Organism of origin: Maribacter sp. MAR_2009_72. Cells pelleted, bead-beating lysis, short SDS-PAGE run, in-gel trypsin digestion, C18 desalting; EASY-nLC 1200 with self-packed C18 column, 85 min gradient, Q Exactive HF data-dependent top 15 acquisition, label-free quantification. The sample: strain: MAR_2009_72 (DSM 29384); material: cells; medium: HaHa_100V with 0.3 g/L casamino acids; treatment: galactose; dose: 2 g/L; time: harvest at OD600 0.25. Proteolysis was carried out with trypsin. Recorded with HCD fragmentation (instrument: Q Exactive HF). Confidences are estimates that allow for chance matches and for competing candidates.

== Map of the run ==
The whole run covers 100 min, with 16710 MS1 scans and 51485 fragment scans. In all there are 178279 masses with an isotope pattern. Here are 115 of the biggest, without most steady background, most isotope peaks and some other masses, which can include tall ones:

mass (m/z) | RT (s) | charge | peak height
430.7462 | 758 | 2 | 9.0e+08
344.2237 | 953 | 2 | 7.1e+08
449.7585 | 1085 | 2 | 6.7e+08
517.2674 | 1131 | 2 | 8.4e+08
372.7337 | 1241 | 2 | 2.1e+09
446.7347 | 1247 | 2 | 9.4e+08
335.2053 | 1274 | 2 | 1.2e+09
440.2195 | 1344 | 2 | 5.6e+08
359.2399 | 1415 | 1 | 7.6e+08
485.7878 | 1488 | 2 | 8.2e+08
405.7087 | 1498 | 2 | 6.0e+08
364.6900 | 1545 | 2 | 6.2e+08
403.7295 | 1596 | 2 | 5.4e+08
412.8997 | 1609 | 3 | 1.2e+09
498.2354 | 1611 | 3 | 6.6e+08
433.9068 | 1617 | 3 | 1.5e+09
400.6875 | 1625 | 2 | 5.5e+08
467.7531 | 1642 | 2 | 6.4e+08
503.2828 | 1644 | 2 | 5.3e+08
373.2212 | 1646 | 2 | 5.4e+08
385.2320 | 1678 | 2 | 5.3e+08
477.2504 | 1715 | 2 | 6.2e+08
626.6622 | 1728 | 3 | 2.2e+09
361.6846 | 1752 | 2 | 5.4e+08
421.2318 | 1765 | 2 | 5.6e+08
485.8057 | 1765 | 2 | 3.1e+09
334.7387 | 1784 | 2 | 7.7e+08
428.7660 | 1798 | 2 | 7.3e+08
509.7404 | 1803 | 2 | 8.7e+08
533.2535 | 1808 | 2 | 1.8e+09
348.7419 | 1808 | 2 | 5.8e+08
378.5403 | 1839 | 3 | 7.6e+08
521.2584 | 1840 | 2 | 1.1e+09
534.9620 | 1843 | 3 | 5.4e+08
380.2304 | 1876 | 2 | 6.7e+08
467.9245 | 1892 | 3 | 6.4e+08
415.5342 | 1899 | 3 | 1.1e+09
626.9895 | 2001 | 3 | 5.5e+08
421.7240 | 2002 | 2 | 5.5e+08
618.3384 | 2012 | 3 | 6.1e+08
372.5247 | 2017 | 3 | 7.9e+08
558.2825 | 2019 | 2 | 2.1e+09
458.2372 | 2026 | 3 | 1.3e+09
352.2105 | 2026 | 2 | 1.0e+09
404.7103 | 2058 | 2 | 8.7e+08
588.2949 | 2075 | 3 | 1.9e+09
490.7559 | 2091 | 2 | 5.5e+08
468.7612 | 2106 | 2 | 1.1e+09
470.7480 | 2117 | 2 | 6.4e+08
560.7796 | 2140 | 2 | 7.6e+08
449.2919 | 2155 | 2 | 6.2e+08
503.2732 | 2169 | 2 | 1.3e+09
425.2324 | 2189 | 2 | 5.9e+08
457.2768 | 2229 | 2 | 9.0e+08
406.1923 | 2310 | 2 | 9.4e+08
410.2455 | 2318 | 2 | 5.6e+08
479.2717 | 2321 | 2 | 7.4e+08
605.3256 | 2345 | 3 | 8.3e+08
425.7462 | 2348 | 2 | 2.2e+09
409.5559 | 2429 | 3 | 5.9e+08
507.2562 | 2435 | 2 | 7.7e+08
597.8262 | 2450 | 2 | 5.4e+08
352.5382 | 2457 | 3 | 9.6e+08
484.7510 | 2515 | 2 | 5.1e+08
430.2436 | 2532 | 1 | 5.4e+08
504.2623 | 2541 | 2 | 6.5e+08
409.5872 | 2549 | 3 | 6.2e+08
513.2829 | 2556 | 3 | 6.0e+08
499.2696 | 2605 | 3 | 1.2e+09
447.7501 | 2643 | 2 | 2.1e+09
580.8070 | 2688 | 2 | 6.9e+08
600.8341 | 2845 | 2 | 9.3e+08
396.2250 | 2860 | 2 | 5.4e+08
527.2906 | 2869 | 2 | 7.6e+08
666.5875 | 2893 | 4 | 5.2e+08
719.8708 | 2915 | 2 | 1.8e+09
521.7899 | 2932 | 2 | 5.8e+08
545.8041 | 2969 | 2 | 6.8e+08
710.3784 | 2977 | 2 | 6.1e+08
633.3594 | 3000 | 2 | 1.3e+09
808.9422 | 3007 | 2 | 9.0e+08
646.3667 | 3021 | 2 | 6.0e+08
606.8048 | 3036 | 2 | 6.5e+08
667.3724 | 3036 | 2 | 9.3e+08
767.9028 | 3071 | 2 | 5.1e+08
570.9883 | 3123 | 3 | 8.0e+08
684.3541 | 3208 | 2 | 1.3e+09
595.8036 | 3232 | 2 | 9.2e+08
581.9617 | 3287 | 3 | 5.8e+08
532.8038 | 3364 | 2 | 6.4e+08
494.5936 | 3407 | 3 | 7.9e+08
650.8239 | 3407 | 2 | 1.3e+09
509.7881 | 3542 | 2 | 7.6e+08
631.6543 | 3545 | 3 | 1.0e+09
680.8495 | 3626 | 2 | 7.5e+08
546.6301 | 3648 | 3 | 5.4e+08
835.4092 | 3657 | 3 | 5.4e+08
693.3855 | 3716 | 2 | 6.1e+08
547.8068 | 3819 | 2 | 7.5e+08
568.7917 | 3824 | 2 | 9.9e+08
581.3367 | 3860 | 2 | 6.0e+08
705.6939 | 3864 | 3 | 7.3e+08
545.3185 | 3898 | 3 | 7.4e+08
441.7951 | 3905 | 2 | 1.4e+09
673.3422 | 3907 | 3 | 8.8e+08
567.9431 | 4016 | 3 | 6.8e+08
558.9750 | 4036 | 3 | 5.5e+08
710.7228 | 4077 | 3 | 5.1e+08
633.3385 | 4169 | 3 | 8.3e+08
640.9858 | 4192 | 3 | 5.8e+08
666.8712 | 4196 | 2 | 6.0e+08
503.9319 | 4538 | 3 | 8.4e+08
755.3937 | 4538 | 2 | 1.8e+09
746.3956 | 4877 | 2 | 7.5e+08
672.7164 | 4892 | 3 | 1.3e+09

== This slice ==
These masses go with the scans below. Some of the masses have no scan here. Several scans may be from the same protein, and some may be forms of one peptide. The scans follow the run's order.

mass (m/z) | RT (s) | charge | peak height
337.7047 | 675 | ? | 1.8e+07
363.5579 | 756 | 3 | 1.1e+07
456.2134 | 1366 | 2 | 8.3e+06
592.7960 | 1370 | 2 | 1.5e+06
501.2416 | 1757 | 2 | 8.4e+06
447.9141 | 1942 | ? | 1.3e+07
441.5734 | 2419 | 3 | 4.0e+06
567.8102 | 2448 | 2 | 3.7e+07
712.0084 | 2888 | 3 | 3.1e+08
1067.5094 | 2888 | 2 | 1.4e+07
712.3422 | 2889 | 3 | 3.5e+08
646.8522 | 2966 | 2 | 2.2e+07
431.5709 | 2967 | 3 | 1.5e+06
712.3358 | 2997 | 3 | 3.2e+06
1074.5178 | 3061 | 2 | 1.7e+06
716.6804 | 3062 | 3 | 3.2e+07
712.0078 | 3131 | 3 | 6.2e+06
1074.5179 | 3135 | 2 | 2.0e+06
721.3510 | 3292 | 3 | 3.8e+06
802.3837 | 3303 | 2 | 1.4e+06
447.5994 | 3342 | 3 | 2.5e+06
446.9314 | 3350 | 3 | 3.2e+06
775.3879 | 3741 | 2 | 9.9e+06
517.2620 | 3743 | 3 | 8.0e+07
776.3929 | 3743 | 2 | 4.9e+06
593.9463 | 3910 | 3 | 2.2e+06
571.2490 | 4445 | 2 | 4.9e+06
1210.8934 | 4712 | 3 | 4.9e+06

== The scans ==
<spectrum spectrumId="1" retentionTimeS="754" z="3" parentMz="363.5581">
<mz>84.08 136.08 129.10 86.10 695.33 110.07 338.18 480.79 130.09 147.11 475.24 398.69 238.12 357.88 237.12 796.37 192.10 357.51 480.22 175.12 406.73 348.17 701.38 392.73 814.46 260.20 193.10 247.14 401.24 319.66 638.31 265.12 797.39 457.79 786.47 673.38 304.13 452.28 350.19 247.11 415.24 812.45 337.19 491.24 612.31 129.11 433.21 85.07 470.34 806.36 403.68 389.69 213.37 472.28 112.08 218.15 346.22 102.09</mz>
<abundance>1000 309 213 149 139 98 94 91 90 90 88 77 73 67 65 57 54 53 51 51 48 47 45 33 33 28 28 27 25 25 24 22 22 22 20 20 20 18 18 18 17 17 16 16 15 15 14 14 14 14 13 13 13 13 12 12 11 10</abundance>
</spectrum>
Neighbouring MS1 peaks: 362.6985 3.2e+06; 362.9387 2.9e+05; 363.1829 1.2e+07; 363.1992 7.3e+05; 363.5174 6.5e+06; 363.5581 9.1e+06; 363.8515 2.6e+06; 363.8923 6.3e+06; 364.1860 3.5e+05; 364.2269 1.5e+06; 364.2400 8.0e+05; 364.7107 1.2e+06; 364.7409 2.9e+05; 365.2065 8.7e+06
Best match: KGYNRPIIK (confidence 85%)
Annotation: 84.08 -> K-NH3 immonium; 86.10 -> L/I immonium; 129.10 -> y1-H2O; 129.11 -> R immonium; 130.09 -> y1-NH3; 136.08 -> Y immonium; 147.11 -> y1; 260.20 -> y2; 350.19 -> b6-NH3++; 357.88 -> p-NH3+++; 406.73 -> b7-NH3++; 415.24 -> b7++; 452.28 -> y7++; 470.34 -> y4; 472.28 -> y8-NH3++; 480.79 -> y8++; 491.24 -> int GYNR; 812.45 -> b7-NH3
Probably co-isolated: KYTGYHYR/3 at m/z 363.18, with 175.12 -> y1; 338.18 -> y2; 475.24 -> y3; 638.31 -> y4; 695.33 -> y5; 796.37 -> y6

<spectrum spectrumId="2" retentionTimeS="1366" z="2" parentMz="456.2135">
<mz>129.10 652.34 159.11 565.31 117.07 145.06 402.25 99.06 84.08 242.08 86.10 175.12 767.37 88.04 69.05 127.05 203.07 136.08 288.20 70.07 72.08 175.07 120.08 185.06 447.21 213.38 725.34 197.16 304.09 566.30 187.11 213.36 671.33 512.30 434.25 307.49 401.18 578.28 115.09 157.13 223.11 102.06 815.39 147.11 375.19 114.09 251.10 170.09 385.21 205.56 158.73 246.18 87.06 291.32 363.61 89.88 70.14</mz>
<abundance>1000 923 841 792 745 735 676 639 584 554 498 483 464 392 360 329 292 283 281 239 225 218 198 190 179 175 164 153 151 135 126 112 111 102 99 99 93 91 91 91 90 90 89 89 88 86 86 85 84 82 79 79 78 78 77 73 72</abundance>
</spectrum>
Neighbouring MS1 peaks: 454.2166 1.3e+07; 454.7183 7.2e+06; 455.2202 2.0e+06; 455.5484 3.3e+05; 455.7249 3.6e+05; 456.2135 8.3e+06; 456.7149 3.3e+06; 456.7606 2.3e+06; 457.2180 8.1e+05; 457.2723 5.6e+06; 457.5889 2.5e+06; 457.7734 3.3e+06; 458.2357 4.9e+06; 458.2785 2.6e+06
Best match: GSDSYNLR (confidence 98%)
Annotation: 86.10 -> L/I immonium; 87.06 -> N immonium; 88.04 -> D immonium; 117.07 -> a2; 127.05 -> b2-H2O; 136.08 -> Y immonium; 145.06 -> b2; 175.07 -> int SD-CO; 175.12 -> y1; 185.06 -> int SD-H2O; 203.07 -> int SD; 223.11 -> int SY-CO; 242.08 -> b3-H2O; 251.10 -> int SY; 288.20 -> y2; 375.19 -> y6-H2O++; 402.25 -> y3; 447.21 -> p-H2O++; 565.31 -> y4; 652.34 -> y5; 767.37 -> y6

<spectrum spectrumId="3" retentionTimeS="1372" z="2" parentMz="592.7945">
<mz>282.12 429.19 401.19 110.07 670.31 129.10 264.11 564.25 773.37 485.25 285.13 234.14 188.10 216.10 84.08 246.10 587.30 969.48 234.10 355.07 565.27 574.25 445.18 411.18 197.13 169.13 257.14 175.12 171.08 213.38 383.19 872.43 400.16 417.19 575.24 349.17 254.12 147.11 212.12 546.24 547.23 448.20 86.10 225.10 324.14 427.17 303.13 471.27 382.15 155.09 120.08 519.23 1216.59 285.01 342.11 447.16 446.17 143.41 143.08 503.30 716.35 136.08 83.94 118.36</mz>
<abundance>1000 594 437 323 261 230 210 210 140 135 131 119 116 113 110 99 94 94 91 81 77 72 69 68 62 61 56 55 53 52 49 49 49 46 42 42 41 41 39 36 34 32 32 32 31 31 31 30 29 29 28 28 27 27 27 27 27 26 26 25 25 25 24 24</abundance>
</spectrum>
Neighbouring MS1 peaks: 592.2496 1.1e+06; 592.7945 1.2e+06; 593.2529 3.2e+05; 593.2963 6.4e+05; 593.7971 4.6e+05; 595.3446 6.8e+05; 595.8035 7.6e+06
Best match: NTPVGEPVDEK (confidence 90%)
Annotation: 84.08 -> K-NH3 immonium; 129.10 -> y1-H2O; 147.11 -> y1; 188.10 -> a2; 216.10 -> b2; 485.25 -> y9++; 587.30 -> y5; 716.35 -> y6; 773.37 -> y7; 872.43 -> y8; 969.48 -> y9

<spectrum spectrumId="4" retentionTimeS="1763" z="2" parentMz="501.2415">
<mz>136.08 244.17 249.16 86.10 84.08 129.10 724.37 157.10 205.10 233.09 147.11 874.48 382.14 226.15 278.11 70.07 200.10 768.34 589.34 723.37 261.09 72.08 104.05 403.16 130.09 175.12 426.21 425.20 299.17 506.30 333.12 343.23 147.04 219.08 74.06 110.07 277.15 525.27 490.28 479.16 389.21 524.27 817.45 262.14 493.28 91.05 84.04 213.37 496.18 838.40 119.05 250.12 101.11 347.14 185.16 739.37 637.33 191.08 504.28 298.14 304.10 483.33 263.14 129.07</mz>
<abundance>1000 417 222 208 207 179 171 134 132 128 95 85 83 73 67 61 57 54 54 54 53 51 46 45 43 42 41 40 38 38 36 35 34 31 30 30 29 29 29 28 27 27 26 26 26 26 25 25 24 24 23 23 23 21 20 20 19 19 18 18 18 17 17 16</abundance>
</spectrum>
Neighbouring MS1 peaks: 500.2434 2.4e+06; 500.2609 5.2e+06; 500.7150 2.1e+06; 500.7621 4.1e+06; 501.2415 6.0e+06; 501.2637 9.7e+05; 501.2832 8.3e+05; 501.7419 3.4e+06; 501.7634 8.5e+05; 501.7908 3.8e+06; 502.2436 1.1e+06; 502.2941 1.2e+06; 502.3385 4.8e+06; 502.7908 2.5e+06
Best match: YNSMYVPK (confidence 99%)
From: Esterase (SAMN05192545_2616, A0ABY0UQD6, Maribacter dokdonensis)
Annotation: 70.07 -> P immonium; 72.08 -> V immonium; 84.08 -> K-NH3 immonium; 101.11 -> K immonium; 104.05 -> M immonium; 129.10 -> y1-H2O; 130.09 -> y1-NH3; 136.08 -> Y immonium; 147.11 -> y1; 191.08 -> int SM-CO; 219.08 -> int SM; 226.15 -> y2-H2O; 244.17 -> y2; 250.12 -> a2; 261.09 -> b2-NH3; 263.14 -> int YV; 278.11 -> b2; 333.12 -> int NSM; 343.23 -> y3; 347.14 -> b3-H2O; 382.14 -> int SMY; 479.16 -> b4-NH3; 496.18 -> b4; 506.30 -> y4; 637.33 -> y5; 724.37 -> y6; 838.40 -> y7

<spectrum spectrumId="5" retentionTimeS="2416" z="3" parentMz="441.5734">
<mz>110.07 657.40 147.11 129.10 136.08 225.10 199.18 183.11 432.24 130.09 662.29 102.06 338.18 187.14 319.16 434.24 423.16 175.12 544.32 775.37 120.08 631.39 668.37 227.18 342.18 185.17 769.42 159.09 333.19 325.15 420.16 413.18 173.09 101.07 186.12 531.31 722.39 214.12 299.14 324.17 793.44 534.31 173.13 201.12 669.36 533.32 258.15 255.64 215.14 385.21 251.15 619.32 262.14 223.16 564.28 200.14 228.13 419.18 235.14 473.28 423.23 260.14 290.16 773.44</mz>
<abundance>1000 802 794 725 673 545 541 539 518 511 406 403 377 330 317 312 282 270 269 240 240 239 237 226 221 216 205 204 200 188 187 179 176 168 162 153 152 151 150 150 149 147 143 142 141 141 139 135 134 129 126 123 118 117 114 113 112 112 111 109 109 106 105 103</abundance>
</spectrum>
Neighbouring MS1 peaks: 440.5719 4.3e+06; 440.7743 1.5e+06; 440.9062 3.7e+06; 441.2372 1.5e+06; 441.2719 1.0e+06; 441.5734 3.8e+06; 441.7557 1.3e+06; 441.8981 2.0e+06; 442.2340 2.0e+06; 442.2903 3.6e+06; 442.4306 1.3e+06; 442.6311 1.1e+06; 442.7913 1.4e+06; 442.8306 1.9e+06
Best match: QGNHLELVLGDK (confidence 98%)
From: Esterase (SAMN05192545_2616, A0ABY0UQD6, Maribacter dokdonensis)
Annotation: 101.07 -> a1; 102.06 -> E immonium; 110.07 -> H immonium; 129.10 -> y1-H2O; 130.09 -> y1-NH3; 147.11 -> y1; 262.14 -> y2; 319.16 -> y3; 419.18 -> b4-H2O; 420.16 -> b4-NH3; 432.24 -> y4; 531.31 -> y5; 662.29 -> b6-NH3; 773.44 -> y7; 775.37 -> b7-NH3

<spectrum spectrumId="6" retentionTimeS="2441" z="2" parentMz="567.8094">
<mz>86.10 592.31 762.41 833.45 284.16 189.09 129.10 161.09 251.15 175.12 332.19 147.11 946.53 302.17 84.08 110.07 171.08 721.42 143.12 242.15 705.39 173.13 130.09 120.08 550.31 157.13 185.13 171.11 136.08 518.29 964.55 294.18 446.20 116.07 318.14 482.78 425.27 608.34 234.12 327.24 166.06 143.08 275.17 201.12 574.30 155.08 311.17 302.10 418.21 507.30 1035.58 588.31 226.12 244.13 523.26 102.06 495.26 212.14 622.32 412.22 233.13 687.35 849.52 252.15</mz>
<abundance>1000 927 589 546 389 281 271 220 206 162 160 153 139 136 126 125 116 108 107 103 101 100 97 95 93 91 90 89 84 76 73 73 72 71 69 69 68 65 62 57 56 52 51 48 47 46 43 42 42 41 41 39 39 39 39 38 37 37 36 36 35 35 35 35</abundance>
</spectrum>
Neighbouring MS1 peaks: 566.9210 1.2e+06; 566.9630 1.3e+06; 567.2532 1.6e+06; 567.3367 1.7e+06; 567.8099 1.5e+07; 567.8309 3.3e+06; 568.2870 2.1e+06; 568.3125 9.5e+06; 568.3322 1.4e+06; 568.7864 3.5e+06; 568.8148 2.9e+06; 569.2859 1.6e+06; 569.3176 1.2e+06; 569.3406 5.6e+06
Best match: TSLAGLPYGGAK (confidence 99%)
From: Glutamate dehydrogenase (SAMN05192540_2374, A0A1H4PTT4, Maribacter dokdonensis)
Annotation: 84.08 -> K-NH3 immonium; 86.10 -> L/I immonium; 129.10 -> y1-H2O; 130.09 -> y1-NH3; 136.08 -> Y immonium; 143.12 -> int GL-CO; 147.11 -> y1; 157.13 -> int LA-CO; 161.09 -> a2; 171.08 -> b2-H2O; 171.11 -> int GL; 185.13 -> int LA; 189.09 -> b2; 201.12 -> y2-NH3; 242.15 -> int LAG; 275.17 -> y3; 284.16 -> b3-H2O; 302.17 -> b3; 318.14 -> int PYG; 332.19 -> y4; 412.22 -> b5-H2O; 446.20 -> int PYGGA; 495.26 -> y5; 592.31 -> y6; 705.39 -> y7; 762.41 -> y8; 833.45 -> y9; 946.53 -> y10

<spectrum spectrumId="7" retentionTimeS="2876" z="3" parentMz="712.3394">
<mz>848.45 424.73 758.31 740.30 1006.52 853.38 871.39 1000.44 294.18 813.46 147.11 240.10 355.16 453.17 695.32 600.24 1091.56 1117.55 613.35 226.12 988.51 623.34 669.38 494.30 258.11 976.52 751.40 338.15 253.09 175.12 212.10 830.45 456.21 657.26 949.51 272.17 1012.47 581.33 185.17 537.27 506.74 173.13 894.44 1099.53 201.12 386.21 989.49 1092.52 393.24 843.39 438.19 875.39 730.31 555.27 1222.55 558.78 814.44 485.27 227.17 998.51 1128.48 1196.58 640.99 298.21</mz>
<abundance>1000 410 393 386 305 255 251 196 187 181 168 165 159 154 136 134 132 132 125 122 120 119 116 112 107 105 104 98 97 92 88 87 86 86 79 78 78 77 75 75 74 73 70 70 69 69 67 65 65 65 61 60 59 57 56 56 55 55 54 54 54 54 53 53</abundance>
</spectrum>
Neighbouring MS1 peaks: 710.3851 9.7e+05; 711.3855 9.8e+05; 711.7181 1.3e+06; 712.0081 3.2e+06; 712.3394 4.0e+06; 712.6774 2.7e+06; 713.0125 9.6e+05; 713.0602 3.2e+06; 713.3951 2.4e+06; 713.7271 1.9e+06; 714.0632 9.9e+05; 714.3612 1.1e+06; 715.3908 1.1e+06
Best match: AEHDFGTIEQGTPQETVFK with an M+1 precursor (confidence 98%)
Annotation: 147.11 -> y1; 173.13 -> int TV-CO; 201.12 -> int TV; 226.12 -> int PQ; 240.10 -> int EQ-H2O; 253.09 -> int HD; 258.11 -> int EQ; 294.18 -> y2; 338.15 -> b3; 355.16 -> int PQE; 424.73 -> y7++; 453.17 -> b4; 456.21 -> int TPQE; 494.30 -> y4; 558.78 -> y10-H2O++; 600.24 -> b5; 623.34 -> y5; 657.26 -> b6; 740.30 -> b7-H2O; 751.40 -> y6; 758.31 -> b7; 830.45 -> y7-H2O; 848.45 -> y7; 853.38 -> b8-H2O; 871.39 -> b8; 949.51 -> y8; 988.51 -> y9-H2O; 989.49 -> y9-NH3; 1000.44 -> b9; 1006.52 -> y9; 1117.55 -> y10-NH3

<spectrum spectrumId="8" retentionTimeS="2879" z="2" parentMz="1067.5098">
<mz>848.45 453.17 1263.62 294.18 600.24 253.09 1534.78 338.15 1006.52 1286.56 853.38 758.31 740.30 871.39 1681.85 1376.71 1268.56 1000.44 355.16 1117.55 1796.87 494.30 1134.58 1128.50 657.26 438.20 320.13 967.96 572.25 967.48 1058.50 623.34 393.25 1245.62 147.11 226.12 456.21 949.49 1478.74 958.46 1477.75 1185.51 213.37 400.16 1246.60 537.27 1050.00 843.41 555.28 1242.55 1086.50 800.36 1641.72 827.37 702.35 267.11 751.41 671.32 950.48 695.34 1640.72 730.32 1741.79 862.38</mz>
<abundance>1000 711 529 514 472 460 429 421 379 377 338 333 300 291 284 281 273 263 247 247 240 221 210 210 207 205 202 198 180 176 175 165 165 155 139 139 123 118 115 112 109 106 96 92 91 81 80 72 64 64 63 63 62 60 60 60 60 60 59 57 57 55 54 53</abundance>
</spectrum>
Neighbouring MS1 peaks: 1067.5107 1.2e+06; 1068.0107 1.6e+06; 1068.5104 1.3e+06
Best match: AEHDFGTIEQGTPQETVFK (confidence 99%)
Annotation: 147.11 -> y1; 226.12 -> int PQ; 253.09 -> int HD; 267.11 -> int EH; 294.18 -> y2; 320.13 -> b3-H2O; 338.15 -> b3; 355.16 -> int PQE; 393.25 -> y3; 400.16 -> int HDF; 453.17 -> b4; 456.21 -> int TPQE; 494.30 -> y4; 555.28 -> int PQETV; 572.25 -> a5; 600.24 -> b5; 623.34 -> y5; 657.26 -> b6; 730.32 -> a7; 740.30 -> b7-H2O; 751.41 -> y6; 758.31 -> b7; 848.45 -> y7; 853.38 -> b8-H2O; 862.38 -> b16-H2O++; 871.39 -> b8; 949.49 -> y8; 958.46 -> y17-H2O++; 967.48 -> y17++; 1000.44 -> b9; 1006.52 -> y9; 1058.50 -> p-H2O++; 1117.55 -> y10-NH3; 1128.50 -> b10; 1134.58 -> y10; 1185.51 -> b11; 1245.62 -> y11-H2O; 1246.60 -> y11-NH3; 1263.62 -> y11; 1268.56 -> b12-H2O; 1286.56 -> b12; 1376.71 -> y12; 1477.75 -> y13; 1534.78 -> y14; 1640.72 -> b15; 1641.72 -> b15 isotope; 1681.85 -> y15; 1796.87 -> y16

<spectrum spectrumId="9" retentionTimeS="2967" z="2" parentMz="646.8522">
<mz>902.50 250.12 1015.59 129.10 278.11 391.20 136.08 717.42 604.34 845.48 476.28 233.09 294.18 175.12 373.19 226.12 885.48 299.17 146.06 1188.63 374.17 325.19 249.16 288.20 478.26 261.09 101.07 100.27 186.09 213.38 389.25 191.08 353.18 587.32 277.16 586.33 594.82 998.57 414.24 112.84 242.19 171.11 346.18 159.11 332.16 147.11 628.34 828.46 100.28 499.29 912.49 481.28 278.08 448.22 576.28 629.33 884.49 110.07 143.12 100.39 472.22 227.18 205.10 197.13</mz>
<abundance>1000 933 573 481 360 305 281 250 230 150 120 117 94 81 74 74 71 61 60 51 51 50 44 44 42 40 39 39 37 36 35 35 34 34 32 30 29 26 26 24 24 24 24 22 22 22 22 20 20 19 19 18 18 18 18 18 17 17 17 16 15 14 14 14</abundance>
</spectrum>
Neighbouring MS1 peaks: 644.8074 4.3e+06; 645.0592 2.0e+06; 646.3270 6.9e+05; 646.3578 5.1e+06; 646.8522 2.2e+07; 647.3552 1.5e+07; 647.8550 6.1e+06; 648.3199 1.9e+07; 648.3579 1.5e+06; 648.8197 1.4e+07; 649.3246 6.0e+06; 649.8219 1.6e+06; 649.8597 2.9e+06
Best match: NYLGQIQSTLR (confidence 99%)
From: Esterase (SAMN05192545_2616, A0ABY0UQD6, Maribacter dokdonensis)
Annotation: 101.07 -> Q immonium; 136.08 -> Y immonium; 143.12 -> int LG-CO; 171.11 -> int LG; 175.12 -> y1; 186.09 -> int GQ; 249.16 -> int YL-CO; 250.12 -> a2; 261.09 -> b2-NH3; 277.16 -> int YL; 278.11 -> b2; 288.20 -> y2; 299.17 -> int LGQ; 373.19 -> b3-H2O; 374.17 -> b3-NH3; 389.25 -> y3; 391.20 -> b3; 414.24 -> y7-H2O++; 448.22 -> b4; 476.28 -> y4; 576.28 -> b5; 586.33 -> y5-H2O; 587.32 -> y5-NH3; 604.34 -> y5; 717.42 -> y6; 828.46 -> y7-NH3; 845.48 -> y7; 884.49 -> y8-H2O; 885.48 -> y8-NH3; 902.50 -> y8; 998.57 -> y9-NH3; 1015.59 -> y9

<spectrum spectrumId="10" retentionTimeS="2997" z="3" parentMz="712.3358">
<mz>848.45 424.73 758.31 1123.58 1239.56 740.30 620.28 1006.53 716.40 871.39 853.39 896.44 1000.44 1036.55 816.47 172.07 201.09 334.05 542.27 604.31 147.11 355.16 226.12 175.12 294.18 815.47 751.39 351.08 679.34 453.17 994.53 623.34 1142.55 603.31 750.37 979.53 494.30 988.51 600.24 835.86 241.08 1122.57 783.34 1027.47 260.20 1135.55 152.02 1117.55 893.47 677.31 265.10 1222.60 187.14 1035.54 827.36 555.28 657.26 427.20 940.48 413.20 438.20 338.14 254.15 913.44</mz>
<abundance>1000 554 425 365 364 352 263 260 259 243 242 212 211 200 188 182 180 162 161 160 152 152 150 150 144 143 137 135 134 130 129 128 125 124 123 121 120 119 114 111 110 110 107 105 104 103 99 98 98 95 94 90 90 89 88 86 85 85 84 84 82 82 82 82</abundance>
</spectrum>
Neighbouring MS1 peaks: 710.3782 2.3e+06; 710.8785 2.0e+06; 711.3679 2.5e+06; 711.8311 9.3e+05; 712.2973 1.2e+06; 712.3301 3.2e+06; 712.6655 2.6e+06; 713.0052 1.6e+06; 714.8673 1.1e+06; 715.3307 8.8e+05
Relative to scan 8, this peptide measures about 0.98 Da heavier. The peaks in common include that scan's b9, y1, y2, y4, y5, y6, y7 and y9. Moved by the same mass: scan 8's y10 to 1135.55.
Best match: AEHDFGTIEQ[+0.9840]GTPQETVFK (confidence 85%); AEHDFGTIEQGTPQETVFK with an M+1 precursor (confidence 10%)
Annotation (first sequence): 147.11 -> y1; 201.09 -> b2; 226.12 -> int PQ; 294.18 -> y2; 338.14 -> b3; 355.16 -> int PQE; 424.73 -> y7++; 427.20 -> b8-H2O++; 453.17 -> b4; 494.30 -> y4; 555.28 -> int PQETV; 600.24 -> b5; 623.34 -> y5; 657.26 -> b6; 740.30 -> b7-H2O; 751.39 -> y6; 758.31 -> b7; 848.45 -> y7; 853.39 -> b8-H2O; 871.39 -> b8; 988.51 -> y9-H2O; 1000.44 -> b9; 1006.53 -> y9; 1117.55 -> y10-H2O; 1135.55 -> y10

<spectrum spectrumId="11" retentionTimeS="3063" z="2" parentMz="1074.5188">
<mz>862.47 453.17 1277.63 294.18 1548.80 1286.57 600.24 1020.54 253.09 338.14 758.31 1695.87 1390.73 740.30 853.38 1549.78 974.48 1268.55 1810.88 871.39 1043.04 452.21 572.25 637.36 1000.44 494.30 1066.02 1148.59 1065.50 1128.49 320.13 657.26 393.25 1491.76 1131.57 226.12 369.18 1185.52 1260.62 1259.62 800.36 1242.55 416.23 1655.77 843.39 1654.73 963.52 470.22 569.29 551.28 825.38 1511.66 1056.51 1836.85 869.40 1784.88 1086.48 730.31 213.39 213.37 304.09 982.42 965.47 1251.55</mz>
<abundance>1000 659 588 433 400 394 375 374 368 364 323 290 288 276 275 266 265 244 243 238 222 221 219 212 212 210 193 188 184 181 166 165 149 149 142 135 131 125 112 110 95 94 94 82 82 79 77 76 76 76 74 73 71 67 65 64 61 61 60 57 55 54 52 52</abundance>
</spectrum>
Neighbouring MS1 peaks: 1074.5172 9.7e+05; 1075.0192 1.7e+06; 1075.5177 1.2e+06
Against scan 8, the neutral mass is about 14.02 Da heavier. The peaks in common include scan 8's b8, b9, b10, b11, b12, y2, y3 and y4. Shifted by that mass: scan 8's b15 to 1654.73, y5 to 637.36, y7 to 862.47, y8 to 963.52, y9 to 1020.54.
Best match: AEHDFGTIEQGTPQE[+14.0157]TVFK (confidence 90%)
Annotation: 226.12 -> int PQ; 253.09 -> int HD; 294.18 -> y2; 320.13 -> b3-H2O; 338.14 -> b3; 369.18 -> int PQE[+14.0157]; 393.25 -> y3; 453.17 -> b4; 470.22 -> int TPQE[+14.0157]; 494.30 -> y4; 569.29 -> int PQE[+14.0157]TV; 572.25 -> a5; 600.24 -> b5; 637.36 -> y5; 657.26 -> b6; 740.30 -> b7-H2O; 758.31 -> b7; 843.39 -> a8; 853.38 -> b8-H2O; 862.47 -> y7; 869.40 -> b16-H2O++; 871.39 -> b8; 963.52 -> y8; 965.47 -> y17-H2O++; 974.48 -> y17++; 982.42 -> b9-H2O; 1000.44 -> b9; 1020.54 -> y9; 1065.50 -> p-H2O++; 1066.02 -> p-NH3++; 1128.49 -> b10; 1131.57 -> y10-NH3; 1148.59 -> y10; 1185.52 -> b11; 1259.62 -> y11-H2O; 1260.62 -> y11-NH3; 1268.55 -> b12-H2O; 1277.63 -> y11; 1286.57 -> b12; 1390.73 -> y12; 1491.76 -> y13; 1511.66 -> b14; 1548.80 -> y14; 1654.73 -> b15; 1695.87 -> y15; 1810.88 -> y16; 1836.85 -> b17-H2O

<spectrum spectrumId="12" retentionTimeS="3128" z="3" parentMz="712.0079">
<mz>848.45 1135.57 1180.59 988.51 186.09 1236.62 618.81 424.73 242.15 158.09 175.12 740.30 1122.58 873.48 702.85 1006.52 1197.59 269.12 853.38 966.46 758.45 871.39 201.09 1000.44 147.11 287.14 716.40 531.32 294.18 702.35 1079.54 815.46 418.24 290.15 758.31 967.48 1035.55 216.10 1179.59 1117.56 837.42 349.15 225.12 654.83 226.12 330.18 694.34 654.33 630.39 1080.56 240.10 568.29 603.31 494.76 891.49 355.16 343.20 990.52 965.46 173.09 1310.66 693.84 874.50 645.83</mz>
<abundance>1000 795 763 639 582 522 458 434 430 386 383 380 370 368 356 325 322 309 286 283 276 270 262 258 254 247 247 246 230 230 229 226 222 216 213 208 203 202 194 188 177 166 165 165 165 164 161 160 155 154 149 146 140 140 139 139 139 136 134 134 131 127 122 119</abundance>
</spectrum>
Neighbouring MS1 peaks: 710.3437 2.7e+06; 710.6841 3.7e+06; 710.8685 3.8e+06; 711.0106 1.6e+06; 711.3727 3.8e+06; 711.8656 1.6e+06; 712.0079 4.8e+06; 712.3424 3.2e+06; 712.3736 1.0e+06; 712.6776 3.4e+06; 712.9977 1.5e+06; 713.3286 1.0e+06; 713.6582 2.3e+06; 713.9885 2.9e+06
Same neutral mass as scan 8, at another charge, but 4 min later. Recurring here: scan 8's b7, b8, b9, y1, y2, y7, y9 and y17++.
Best match: AEHDFGTIEQGTPQETVFK (confidence 90%)
Annotation: 147.11 -> y1; 173.09 -> a2; 201.09 -> b2; 269.12 -> int QGT-H2O; 287.14 -> int QGT; 294.18 -> y2; 355.16 -> int PQE; 424.73 -> y7++; 494.76 -> y9-H2O++; 740.30 -> b7-H2O; 758.31 -> b7; 848.45 -> y7; 853.38 -> b8-H2O; 871.39 -> b8; 967.48 -> y17++; 988.51 -> y9-H2O; 1000.44 -> b9; 1006.52 -> y9; 1117.56 -> y10-NH3

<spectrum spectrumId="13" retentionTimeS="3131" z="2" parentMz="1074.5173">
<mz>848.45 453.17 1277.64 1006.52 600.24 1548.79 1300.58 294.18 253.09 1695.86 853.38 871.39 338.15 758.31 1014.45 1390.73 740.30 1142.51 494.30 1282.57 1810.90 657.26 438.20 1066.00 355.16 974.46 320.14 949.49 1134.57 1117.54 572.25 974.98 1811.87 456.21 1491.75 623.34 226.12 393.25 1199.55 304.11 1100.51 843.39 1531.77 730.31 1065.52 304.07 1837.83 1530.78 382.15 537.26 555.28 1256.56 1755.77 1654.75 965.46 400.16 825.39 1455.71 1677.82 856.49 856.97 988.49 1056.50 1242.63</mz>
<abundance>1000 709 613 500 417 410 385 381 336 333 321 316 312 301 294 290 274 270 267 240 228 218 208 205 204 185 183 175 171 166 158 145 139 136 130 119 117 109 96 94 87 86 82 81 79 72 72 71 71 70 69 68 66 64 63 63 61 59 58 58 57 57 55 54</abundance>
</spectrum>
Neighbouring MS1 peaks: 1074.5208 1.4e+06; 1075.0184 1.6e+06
Same precursor as scan 11. A modification may sit on another residue here, which would move the fragments between the two sites. The peaks in common include that scan's y4, y11, y12, y13, y14, y15, y16 and y17++.
Best match: AEHDFGTIE[+14.0157]QGTPQETVFK (confidence 90%)
Annotation: 226.12 -> int PQ; 253.09 -> int HD; 294.18 -> y2; 320.14 -> b3-H2O; 338.15 -> b3; 355.16 -> int PQE; 393.25 -> y3; 400.16 -> int HDF; 453.17 -> b4; 456.21 -> int TPQE; 494.30 -> y4; 572.25 -> a5; 600.24 -> b5; 623.34 -> y5; 657.26 -> b6; 730.31 -> a7; 740.30 -> b7-H2O; 758.31 -> b7; 848.45 -> y7; 853.38 -> b8-H2O; 871.39 -> b8; 949.49 -> y8; 965.46 -> y17-H2O++; 974.46 -> y17++; 1006.52 -> y9; 1014.45 -> b9; 1065.52 -> p-H2O++; 1066.00 -> p-NH3++; 1117.54 -> y10-NH3; 1134.57 -> y10; 1142.51 -> b10; 1277.64 -> y11; 1282.57 -> b12-H2O; 1300.58 -> b12; 1390.73 -> y12; 1491.75 -> y13; 1530.78 -> y14-H2O; 1531.77 -> y14-NH3; 1548.79 -> y14; 1654.75 -> b15; 1695.86 -> y15; 1755.77 -> b16; 1810.90 -> y16; 1837.83 -> b17-NH3

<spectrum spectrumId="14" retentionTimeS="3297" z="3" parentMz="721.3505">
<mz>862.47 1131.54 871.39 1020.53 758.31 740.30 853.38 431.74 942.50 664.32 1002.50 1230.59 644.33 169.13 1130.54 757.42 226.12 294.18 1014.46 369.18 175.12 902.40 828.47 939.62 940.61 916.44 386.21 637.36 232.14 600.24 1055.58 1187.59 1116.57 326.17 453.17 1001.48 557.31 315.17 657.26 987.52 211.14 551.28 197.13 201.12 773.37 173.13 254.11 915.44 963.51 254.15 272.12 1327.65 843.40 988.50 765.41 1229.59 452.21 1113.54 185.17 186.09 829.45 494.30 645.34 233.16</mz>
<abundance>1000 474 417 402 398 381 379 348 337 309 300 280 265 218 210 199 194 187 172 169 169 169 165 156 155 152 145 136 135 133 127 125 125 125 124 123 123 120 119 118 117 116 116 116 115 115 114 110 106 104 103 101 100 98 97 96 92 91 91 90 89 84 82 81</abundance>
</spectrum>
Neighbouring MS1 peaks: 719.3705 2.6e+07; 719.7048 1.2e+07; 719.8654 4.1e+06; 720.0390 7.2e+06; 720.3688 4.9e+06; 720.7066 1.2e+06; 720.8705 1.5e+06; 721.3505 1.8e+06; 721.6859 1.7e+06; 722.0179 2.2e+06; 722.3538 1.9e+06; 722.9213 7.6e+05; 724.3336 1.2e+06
Relative to scan 11, this peptide measures about 14.01 Da heavier. The peaks in common include that scan's b7, b8, y2, y4, y5, y7, y8 and y9. Moved by the same mass: scan 11's b9 to 1014.46.
Best match: AEHDFGTIE[+14.0157]QGTPQE[+14.0157]TVFK (confidence 90%)
Annotation: 197.13 -> y3++; 294.18 -> y2; 369.18 -> int PQE[+14.0157]; 431.74 -> y7++; 453.17 -> b4; 494.30 -> y4; 600.24 -> b5; 637.36 -> y5; 657.26 -> b6; 740.30 -> b7-H2O; 758.31 -> b7; 765.41 -> y6; 843.40 -> a8; 853.38 -> b8-H2O; 862.47 -> y7; 871.39 -> b8; 963.51 -> y8; 1014.46 -> b9; 1020.53 -> y9

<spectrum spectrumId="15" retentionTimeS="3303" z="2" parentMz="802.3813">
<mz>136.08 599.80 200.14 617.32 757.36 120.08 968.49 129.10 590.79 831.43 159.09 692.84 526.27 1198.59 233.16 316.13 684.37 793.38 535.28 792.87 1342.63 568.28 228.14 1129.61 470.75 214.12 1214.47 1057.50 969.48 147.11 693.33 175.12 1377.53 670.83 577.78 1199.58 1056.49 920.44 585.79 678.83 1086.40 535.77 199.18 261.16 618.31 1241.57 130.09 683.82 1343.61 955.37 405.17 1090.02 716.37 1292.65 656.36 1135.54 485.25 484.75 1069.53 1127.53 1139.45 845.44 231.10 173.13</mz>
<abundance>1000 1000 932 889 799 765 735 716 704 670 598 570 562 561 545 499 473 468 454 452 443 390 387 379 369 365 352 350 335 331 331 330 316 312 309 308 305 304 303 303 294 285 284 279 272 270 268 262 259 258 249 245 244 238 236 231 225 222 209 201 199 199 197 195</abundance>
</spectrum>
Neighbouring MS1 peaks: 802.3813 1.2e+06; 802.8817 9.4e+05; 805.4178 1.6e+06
Best match: LDREGIFHTEWEA with an M+1 precursor (confidence 99%)
Annotation: 120.08 -> F immonium; 159.09 -> W immonium; 405.17 -> y3; 484.75 -> b8++; 485.25 -> b8++ isotope; 526.27 -> b9-H2O++; 535.28 -> b9++; 590.79 -> b10-H2O++; 599.80 -> b10++; 678.83 -> y11-H2O++; 683.82 -> b11-H2O++; 684.37 -> b6; 692.84 -> b11++; 757.36 -> b12++; 792.87 -> p-H2O++; 831.43 -> b7; 968.49 -> b8; 1069.53 -> b9; 1198.59 -> b10

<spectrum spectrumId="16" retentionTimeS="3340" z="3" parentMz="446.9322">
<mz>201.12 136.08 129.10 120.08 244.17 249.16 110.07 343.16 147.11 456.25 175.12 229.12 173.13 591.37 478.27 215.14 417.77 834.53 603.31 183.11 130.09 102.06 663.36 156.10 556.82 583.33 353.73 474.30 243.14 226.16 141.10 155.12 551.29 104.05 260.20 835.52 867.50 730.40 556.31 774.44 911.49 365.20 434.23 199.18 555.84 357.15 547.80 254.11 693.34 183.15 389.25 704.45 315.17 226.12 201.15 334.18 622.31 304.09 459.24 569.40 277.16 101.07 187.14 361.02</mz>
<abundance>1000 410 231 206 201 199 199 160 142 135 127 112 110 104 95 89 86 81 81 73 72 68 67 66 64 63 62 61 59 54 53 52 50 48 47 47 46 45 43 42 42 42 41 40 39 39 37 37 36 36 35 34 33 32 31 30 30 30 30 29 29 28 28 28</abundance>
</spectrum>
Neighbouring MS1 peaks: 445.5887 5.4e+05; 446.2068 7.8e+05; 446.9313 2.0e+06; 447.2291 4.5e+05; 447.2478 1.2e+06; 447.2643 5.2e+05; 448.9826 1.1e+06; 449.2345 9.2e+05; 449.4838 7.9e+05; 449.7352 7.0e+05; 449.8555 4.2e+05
Best match: DIYLGAHVLLPK (confidence 99%)
From: Esterase (SAMN05192545_2616, A0ABY0UQD6, Maribacter dokdonensis)
Annotation: 110.07 -> H immonium; 129.10 -> y1-H2O; 130.09 -> y1-NH3; 136.08 -> Y immonium; 147.11 -> y1; 201.12 -> a2; 226.16 -> y2-H2O; 229.12 -> b2; 244.17 -> y2; 249.16 -> int IY-CO; 277.16 -> int IY; 334.18 -> int YLG; 353.73 -> y6++; 365.20 -> int GAHV; 389.25 -> y7++; 417.77 -> y8++; 474.30 -> y9++; 555.84 -> y10++; 569.40 -> y5

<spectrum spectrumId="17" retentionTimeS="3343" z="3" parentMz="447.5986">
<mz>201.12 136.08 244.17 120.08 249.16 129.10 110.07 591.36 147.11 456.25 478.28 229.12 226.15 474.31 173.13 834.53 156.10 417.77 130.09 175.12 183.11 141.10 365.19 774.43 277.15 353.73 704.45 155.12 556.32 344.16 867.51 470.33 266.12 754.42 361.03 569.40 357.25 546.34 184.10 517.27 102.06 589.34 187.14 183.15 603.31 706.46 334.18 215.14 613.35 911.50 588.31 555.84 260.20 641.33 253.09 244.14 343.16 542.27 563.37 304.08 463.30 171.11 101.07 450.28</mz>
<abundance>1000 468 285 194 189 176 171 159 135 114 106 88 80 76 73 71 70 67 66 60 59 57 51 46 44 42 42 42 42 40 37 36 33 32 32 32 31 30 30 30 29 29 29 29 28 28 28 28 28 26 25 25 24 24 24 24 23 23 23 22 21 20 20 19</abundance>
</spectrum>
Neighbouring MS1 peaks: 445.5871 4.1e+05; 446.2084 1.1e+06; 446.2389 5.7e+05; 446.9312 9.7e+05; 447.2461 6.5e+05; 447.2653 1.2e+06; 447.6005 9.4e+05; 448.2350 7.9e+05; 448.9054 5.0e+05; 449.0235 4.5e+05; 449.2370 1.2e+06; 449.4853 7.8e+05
Best match: DIYLGAHVLLPK with an M+2 precursor (confidence 99%)
From: Esterase (SAMN05192545_2616, A0ABY0UQD6, Maribacter dokdonensis)
Annotation: 110.07 -> H immonium; 129.10 -> y1-H2O; 130.09 -> y1-NH3; 136.08 -> Y immonium; 147.11 -> y1; 171.11 -> int LG; 201.12 -> a2; 226.15 -> y2-H2O; 229.12 -> b2; 244.17 -> y2; 249.16 -> int IY-CO; 266.12 -> int GAH; 277.15 -> int IY; 334.18 -> int YLG; 353.73 -> y6++; 357.25 -> y3; 365.19 -> int GAHV; 417.77 -> y8++; 463.30 -> int HVLL; 470.33 -> y4; 474.31 -> y9++; 555.84 -> y10++; 569.40 -> y5; 706.46 -> y6; 834.53 -> y8

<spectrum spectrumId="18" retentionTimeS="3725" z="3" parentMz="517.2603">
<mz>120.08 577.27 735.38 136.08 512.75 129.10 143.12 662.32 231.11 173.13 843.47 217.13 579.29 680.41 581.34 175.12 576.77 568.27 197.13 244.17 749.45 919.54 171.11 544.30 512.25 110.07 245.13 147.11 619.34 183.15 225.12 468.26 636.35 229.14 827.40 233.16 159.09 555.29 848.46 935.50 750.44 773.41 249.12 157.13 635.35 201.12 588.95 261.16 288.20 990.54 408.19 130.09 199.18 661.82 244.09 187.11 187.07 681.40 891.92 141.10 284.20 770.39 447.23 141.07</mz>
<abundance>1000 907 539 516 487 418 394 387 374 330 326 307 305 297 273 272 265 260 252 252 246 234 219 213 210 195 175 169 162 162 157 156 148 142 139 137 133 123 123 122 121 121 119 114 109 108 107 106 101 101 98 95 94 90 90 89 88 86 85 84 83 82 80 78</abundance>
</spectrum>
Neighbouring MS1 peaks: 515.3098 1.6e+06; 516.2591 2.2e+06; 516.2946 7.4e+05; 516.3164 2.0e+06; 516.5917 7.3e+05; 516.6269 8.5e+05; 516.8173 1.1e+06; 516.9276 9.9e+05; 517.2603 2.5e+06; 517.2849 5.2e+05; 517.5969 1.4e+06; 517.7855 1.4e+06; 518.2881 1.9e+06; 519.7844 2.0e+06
Best match: EFADPFYVISHPK (confidence 99%)
From: N-acyl homoserine lactonase family protein (V1I91_19280, A0ABU7J083, Maribacter cobaltidurans)
Annotation: 110.07 -> H immonium; 120.08 -> F immonium; 129.10 -> y1-H2O; 130.09 -> y1-NH3; 136.08 -> Y immonium; 147.11 -> y1; 244.17 -> y2; 249.12 -> a2; 468.26 -> y4; 544.30 -> y9++; 581.34 -> y5; 680.41 -> y6; 843.47 -> y7; 990.54 -> y8

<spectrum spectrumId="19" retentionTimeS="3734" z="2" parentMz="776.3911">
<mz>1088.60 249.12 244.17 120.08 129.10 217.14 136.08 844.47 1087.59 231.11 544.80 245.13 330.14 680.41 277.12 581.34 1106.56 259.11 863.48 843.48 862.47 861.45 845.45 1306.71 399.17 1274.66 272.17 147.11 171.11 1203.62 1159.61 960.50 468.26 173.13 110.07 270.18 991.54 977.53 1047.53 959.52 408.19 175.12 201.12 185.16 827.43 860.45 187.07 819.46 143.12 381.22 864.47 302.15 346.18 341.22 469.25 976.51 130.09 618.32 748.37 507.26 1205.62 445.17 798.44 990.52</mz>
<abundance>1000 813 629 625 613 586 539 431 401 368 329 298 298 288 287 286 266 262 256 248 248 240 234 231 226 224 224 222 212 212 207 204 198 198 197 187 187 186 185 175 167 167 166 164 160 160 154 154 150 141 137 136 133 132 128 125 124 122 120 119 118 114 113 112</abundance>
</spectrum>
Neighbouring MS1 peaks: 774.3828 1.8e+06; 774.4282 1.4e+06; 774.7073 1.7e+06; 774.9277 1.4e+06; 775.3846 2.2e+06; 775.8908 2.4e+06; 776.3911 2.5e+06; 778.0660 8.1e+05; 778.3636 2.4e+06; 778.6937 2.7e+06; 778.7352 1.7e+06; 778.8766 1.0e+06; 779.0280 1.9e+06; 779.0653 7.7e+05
Best match: EFADPFYVISHPK with an M+2 precursor (confidence 99%)
From: N-acyl homoserine lactonase family protein (V1I91_19280, A0ABU7J083, Maribacter cobaltidurans)
Annotation: 110.07 -> H immonium; 120.08 -> F immonium; 129.10 -> y1-H2O; 130.09 -> y1-NH3; 136.08 -> Y immonium; 147.11 -> y1; 244.17 -> y2; 249.12 -> a2; 259.11 -> b2-H2O; 277.12 -> b2; 330.14 -> b3-H2O; 381.22 -> y3; 408.19 -> int PFY; 445.17 -> b4-H2O; 468.26 -> y4; 581.34 -> y5; 680.41 -> y6; 843.48 -> y7; 1087.59 -> y9; 1088.60 -> y9 isotope

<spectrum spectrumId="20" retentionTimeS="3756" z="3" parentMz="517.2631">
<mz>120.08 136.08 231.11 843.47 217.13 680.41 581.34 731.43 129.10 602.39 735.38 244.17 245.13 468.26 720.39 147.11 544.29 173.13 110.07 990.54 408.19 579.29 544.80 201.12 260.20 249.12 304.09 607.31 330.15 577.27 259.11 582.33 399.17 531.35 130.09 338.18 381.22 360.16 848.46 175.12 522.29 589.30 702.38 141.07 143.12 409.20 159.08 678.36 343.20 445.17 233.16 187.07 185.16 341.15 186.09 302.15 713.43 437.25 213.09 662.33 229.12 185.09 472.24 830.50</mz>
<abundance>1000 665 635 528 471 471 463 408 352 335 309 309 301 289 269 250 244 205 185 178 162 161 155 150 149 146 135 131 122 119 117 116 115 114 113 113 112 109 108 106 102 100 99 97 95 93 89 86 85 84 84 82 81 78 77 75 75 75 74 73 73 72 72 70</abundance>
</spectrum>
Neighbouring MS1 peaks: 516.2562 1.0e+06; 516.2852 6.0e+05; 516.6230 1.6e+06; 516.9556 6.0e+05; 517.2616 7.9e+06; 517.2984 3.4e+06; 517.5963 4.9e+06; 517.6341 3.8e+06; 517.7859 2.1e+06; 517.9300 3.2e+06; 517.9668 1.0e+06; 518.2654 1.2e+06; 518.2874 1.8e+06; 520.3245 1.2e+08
The same precursor as scan 18. Recurring here: that scan's y1, y2, y4, y5, y6, y7, y8 and y9++.
Best match: EFADPFYVISHPK (confidence 99%)
From: N-acyl homoserine lactonase family protein (V1I91_19280, A0ABU7J083, Maribacter cobaltidurans)
Annotation: 110.07 -> H immonium; 120.08 -> F immonium; 129.10 -> y1-H2O; 130.09 -> y1-NH3; 136.08 -> Y immonium; 147.11 -> y1; 159.08 -> int AD-CO; 173.13 -> int IS-CO; 185.09 -> int DP-CO; 187.07 -> int AD; 201.12 -> int IS; 213.09 -> int DP; 217.13 -> int PF-CO; 244.17 -> y2; 245.13 -> int PF; 249.12 -> a2; 259.11 -> b2-H2O; 330.15 -> b3-H2O; 338.18 -> int ISH; 360.16 -> int DPF; 381.22 -> y3; 408.19 -> int PFY; 437.25 -> int VISH; 445.17 -> b4-H2O; 468.26 -> y4; 544.29 -> y9++; 581.34 -> y5; 680.41 -> y6; 843.47 -> y7; 990.54 -> y8
Probably co-isolated: DKLYSLVEASALIK/3 at m/z 517.30, with 260.20 -> y2; 531.35 -> y5; 602.39 -> y6; 607.31 -> b5; 720.39 -> b6; 731.43 -> y7; 830.50 -> y8

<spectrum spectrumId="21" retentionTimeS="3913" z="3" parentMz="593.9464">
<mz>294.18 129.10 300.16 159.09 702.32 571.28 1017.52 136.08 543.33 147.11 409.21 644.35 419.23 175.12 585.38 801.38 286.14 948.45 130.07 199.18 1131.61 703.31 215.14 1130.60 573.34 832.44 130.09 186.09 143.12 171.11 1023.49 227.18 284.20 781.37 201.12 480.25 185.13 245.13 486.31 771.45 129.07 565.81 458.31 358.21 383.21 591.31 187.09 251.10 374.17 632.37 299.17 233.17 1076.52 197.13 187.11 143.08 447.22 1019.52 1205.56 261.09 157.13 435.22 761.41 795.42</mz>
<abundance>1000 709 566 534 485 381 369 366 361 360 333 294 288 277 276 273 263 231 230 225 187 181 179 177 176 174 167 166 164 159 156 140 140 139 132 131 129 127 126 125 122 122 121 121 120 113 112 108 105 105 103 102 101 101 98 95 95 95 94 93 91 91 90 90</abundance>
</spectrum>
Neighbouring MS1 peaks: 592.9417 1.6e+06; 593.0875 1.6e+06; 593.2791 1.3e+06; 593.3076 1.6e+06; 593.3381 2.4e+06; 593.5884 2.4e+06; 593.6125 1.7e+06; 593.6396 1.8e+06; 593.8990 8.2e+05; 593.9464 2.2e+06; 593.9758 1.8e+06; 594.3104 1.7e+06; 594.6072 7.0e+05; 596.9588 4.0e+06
Best match: no reliable match
Seems to contain ions of: KPFIVWGQGIILGQAEDELKK/4 at m/z 593.09, with 147.11 -> y1; 486.31 -> b4; 585.38 -> b5; 761.41 -> y6; 832.44 -> y7; 1017.52 -> y9; 1130.60 -> y10

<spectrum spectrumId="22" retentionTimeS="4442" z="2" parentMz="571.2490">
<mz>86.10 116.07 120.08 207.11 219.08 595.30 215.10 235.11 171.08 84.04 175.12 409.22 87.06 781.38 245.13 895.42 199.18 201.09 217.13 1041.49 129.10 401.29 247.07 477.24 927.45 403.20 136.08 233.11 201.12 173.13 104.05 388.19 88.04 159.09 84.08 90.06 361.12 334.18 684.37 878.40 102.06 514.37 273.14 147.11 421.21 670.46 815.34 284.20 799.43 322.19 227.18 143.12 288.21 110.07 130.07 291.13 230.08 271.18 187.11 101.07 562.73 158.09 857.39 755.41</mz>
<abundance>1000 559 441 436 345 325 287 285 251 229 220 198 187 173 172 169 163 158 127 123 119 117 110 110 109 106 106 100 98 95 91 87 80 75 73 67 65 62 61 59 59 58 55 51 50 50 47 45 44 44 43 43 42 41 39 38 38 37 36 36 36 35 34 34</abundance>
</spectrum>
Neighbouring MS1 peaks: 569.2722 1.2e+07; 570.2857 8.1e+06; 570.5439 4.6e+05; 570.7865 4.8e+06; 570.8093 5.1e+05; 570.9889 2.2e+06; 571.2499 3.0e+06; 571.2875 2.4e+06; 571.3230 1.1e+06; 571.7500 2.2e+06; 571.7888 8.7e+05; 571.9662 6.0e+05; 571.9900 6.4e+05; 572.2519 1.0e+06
Best match: DMNWWSFR (confidence 99%)
Annotation: 87.06 -> N immonium; 88.04 -> a1; 104.05 -> M immonium; 120.08 -> F immonium; 158.09 -> y1-NH3; 159.09 -> W immonium; 175.12 -> y1; 219.08 -> a2; 247.07 -> b2; 322.19 -> y2; 361.12 -> b3; 409.22 -> y3; 562.73 -> p-NH3++; 595.30 -> y4; 781.38 -> y5; 878.40 -> y6-NH3; 895.42 -> y6
Probably co-isolated: ILDRGEAGDNVGILLR/3 at m/z 570.99, with 227.18 -> b2; 288.21 -> y2; 401.29 -> y3; 514.37 -> y4; 670.46 -> y6; 684.37 -> b6; 755.41 -> b7; 927.45 -> b9; 1041.49 -> b10

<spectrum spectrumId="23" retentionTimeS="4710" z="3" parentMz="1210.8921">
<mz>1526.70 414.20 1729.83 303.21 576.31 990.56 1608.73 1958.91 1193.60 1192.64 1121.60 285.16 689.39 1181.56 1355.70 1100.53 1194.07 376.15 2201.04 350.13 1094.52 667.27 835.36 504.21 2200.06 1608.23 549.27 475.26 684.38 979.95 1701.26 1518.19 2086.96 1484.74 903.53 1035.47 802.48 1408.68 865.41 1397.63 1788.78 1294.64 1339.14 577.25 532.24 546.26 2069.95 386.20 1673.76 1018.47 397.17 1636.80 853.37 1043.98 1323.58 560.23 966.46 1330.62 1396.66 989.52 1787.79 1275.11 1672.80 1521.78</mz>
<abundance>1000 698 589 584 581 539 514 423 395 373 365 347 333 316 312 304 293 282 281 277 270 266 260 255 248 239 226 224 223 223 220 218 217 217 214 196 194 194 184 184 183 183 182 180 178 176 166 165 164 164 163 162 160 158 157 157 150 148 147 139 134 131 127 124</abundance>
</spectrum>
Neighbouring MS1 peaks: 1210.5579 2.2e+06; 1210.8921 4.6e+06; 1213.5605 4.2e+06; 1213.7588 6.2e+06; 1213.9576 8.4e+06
Best match: no confident match

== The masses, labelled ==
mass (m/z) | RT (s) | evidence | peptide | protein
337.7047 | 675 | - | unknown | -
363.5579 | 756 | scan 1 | KGYNRPIIK | -
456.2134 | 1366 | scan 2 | GSDSYNLR | -
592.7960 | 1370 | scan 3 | NTPVGEPVDEK | -
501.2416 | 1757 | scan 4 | YNSMYVPK | Esterase (A0ABY0UQD6)
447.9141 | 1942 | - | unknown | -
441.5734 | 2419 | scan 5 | QGNHLELVLGDK | Esterase (A0ABY0UQD6)
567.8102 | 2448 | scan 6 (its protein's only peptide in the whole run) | TSLAGLPYGGAK | Glutamate dehydrogenase (A0A1H4PTT4) (rests on one peptide)
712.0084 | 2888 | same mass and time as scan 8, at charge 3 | AEHDFGTIEQGTPQETVFK | -
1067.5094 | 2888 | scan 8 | AEHDFGTIEQGTPQETVFK | -
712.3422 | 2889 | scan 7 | AEHDFGTIEQGTPQETVFK with an M+1 precursor | -
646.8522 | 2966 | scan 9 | NYLGQIQSTLR | Esterase (A0ABY0UQD6)
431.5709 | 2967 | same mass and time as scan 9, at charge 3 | NYLGQIQSTLR | Esterase (A0ABY0UQD6)
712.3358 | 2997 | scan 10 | AEHDFGTIEQ[+0.9840]GTPQETVFK | -
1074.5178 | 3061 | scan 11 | AEHDFGTIEQGTPQE[+14.0157]TVFK | -
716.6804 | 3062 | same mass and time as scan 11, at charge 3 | AEHDFGTIEQGTPQE[+14.0157]TVFK | -
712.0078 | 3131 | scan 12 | AEHDFGTIEQGTPQETVFK | -
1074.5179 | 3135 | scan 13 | AEHDFGTIE[+14.0157]QGTPQETVFK | -
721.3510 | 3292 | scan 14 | AEHDFGTIE[+14.0157]QGTPQE[+14.0157]TVFK | -
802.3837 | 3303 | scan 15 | LDREGIFHTEWEA with an M+1 precursor | -
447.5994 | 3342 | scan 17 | DIYLGAHVLLPK with an M+2 precursor | Esterase (A0ABY0UQD6)
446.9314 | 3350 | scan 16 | DIYLGAHVLLPK | Esterase (A0ABY0UQD6)
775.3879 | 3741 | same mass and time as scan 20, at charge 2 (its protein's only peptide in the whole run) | EFADPFYVISHPK | N-acyl homoserine lactonase family protein (A0ABU7J083) (rests on one peptide)
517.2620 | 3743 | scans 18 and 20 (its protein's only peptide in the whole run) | EFADPFYVISHPK | N-acyl homoserine lactonase family protein (A0ABU7J083) (rests on one peptide)
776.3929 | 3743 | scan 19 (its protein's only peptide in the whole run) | EFADPFYVISHPK with an M+2 precursor | N-acyl homoserine lactonase family protein (A0ABU7J083) (rests on one peptide)
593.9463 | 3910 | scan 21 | unknown | -
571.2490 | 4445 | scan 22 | DMNWWSFR | -
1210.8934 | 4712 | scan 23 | unknown | -

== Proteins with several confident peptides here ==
- Scans 4, 5, 9, 16 and 17: 4 peptides of Esterase (SAMN05192545_2616, A0ABY0UQD6, Maribacter dokdonensis). These scans cover residues 199-210, 399-421 and 548-555 of its 576 residues.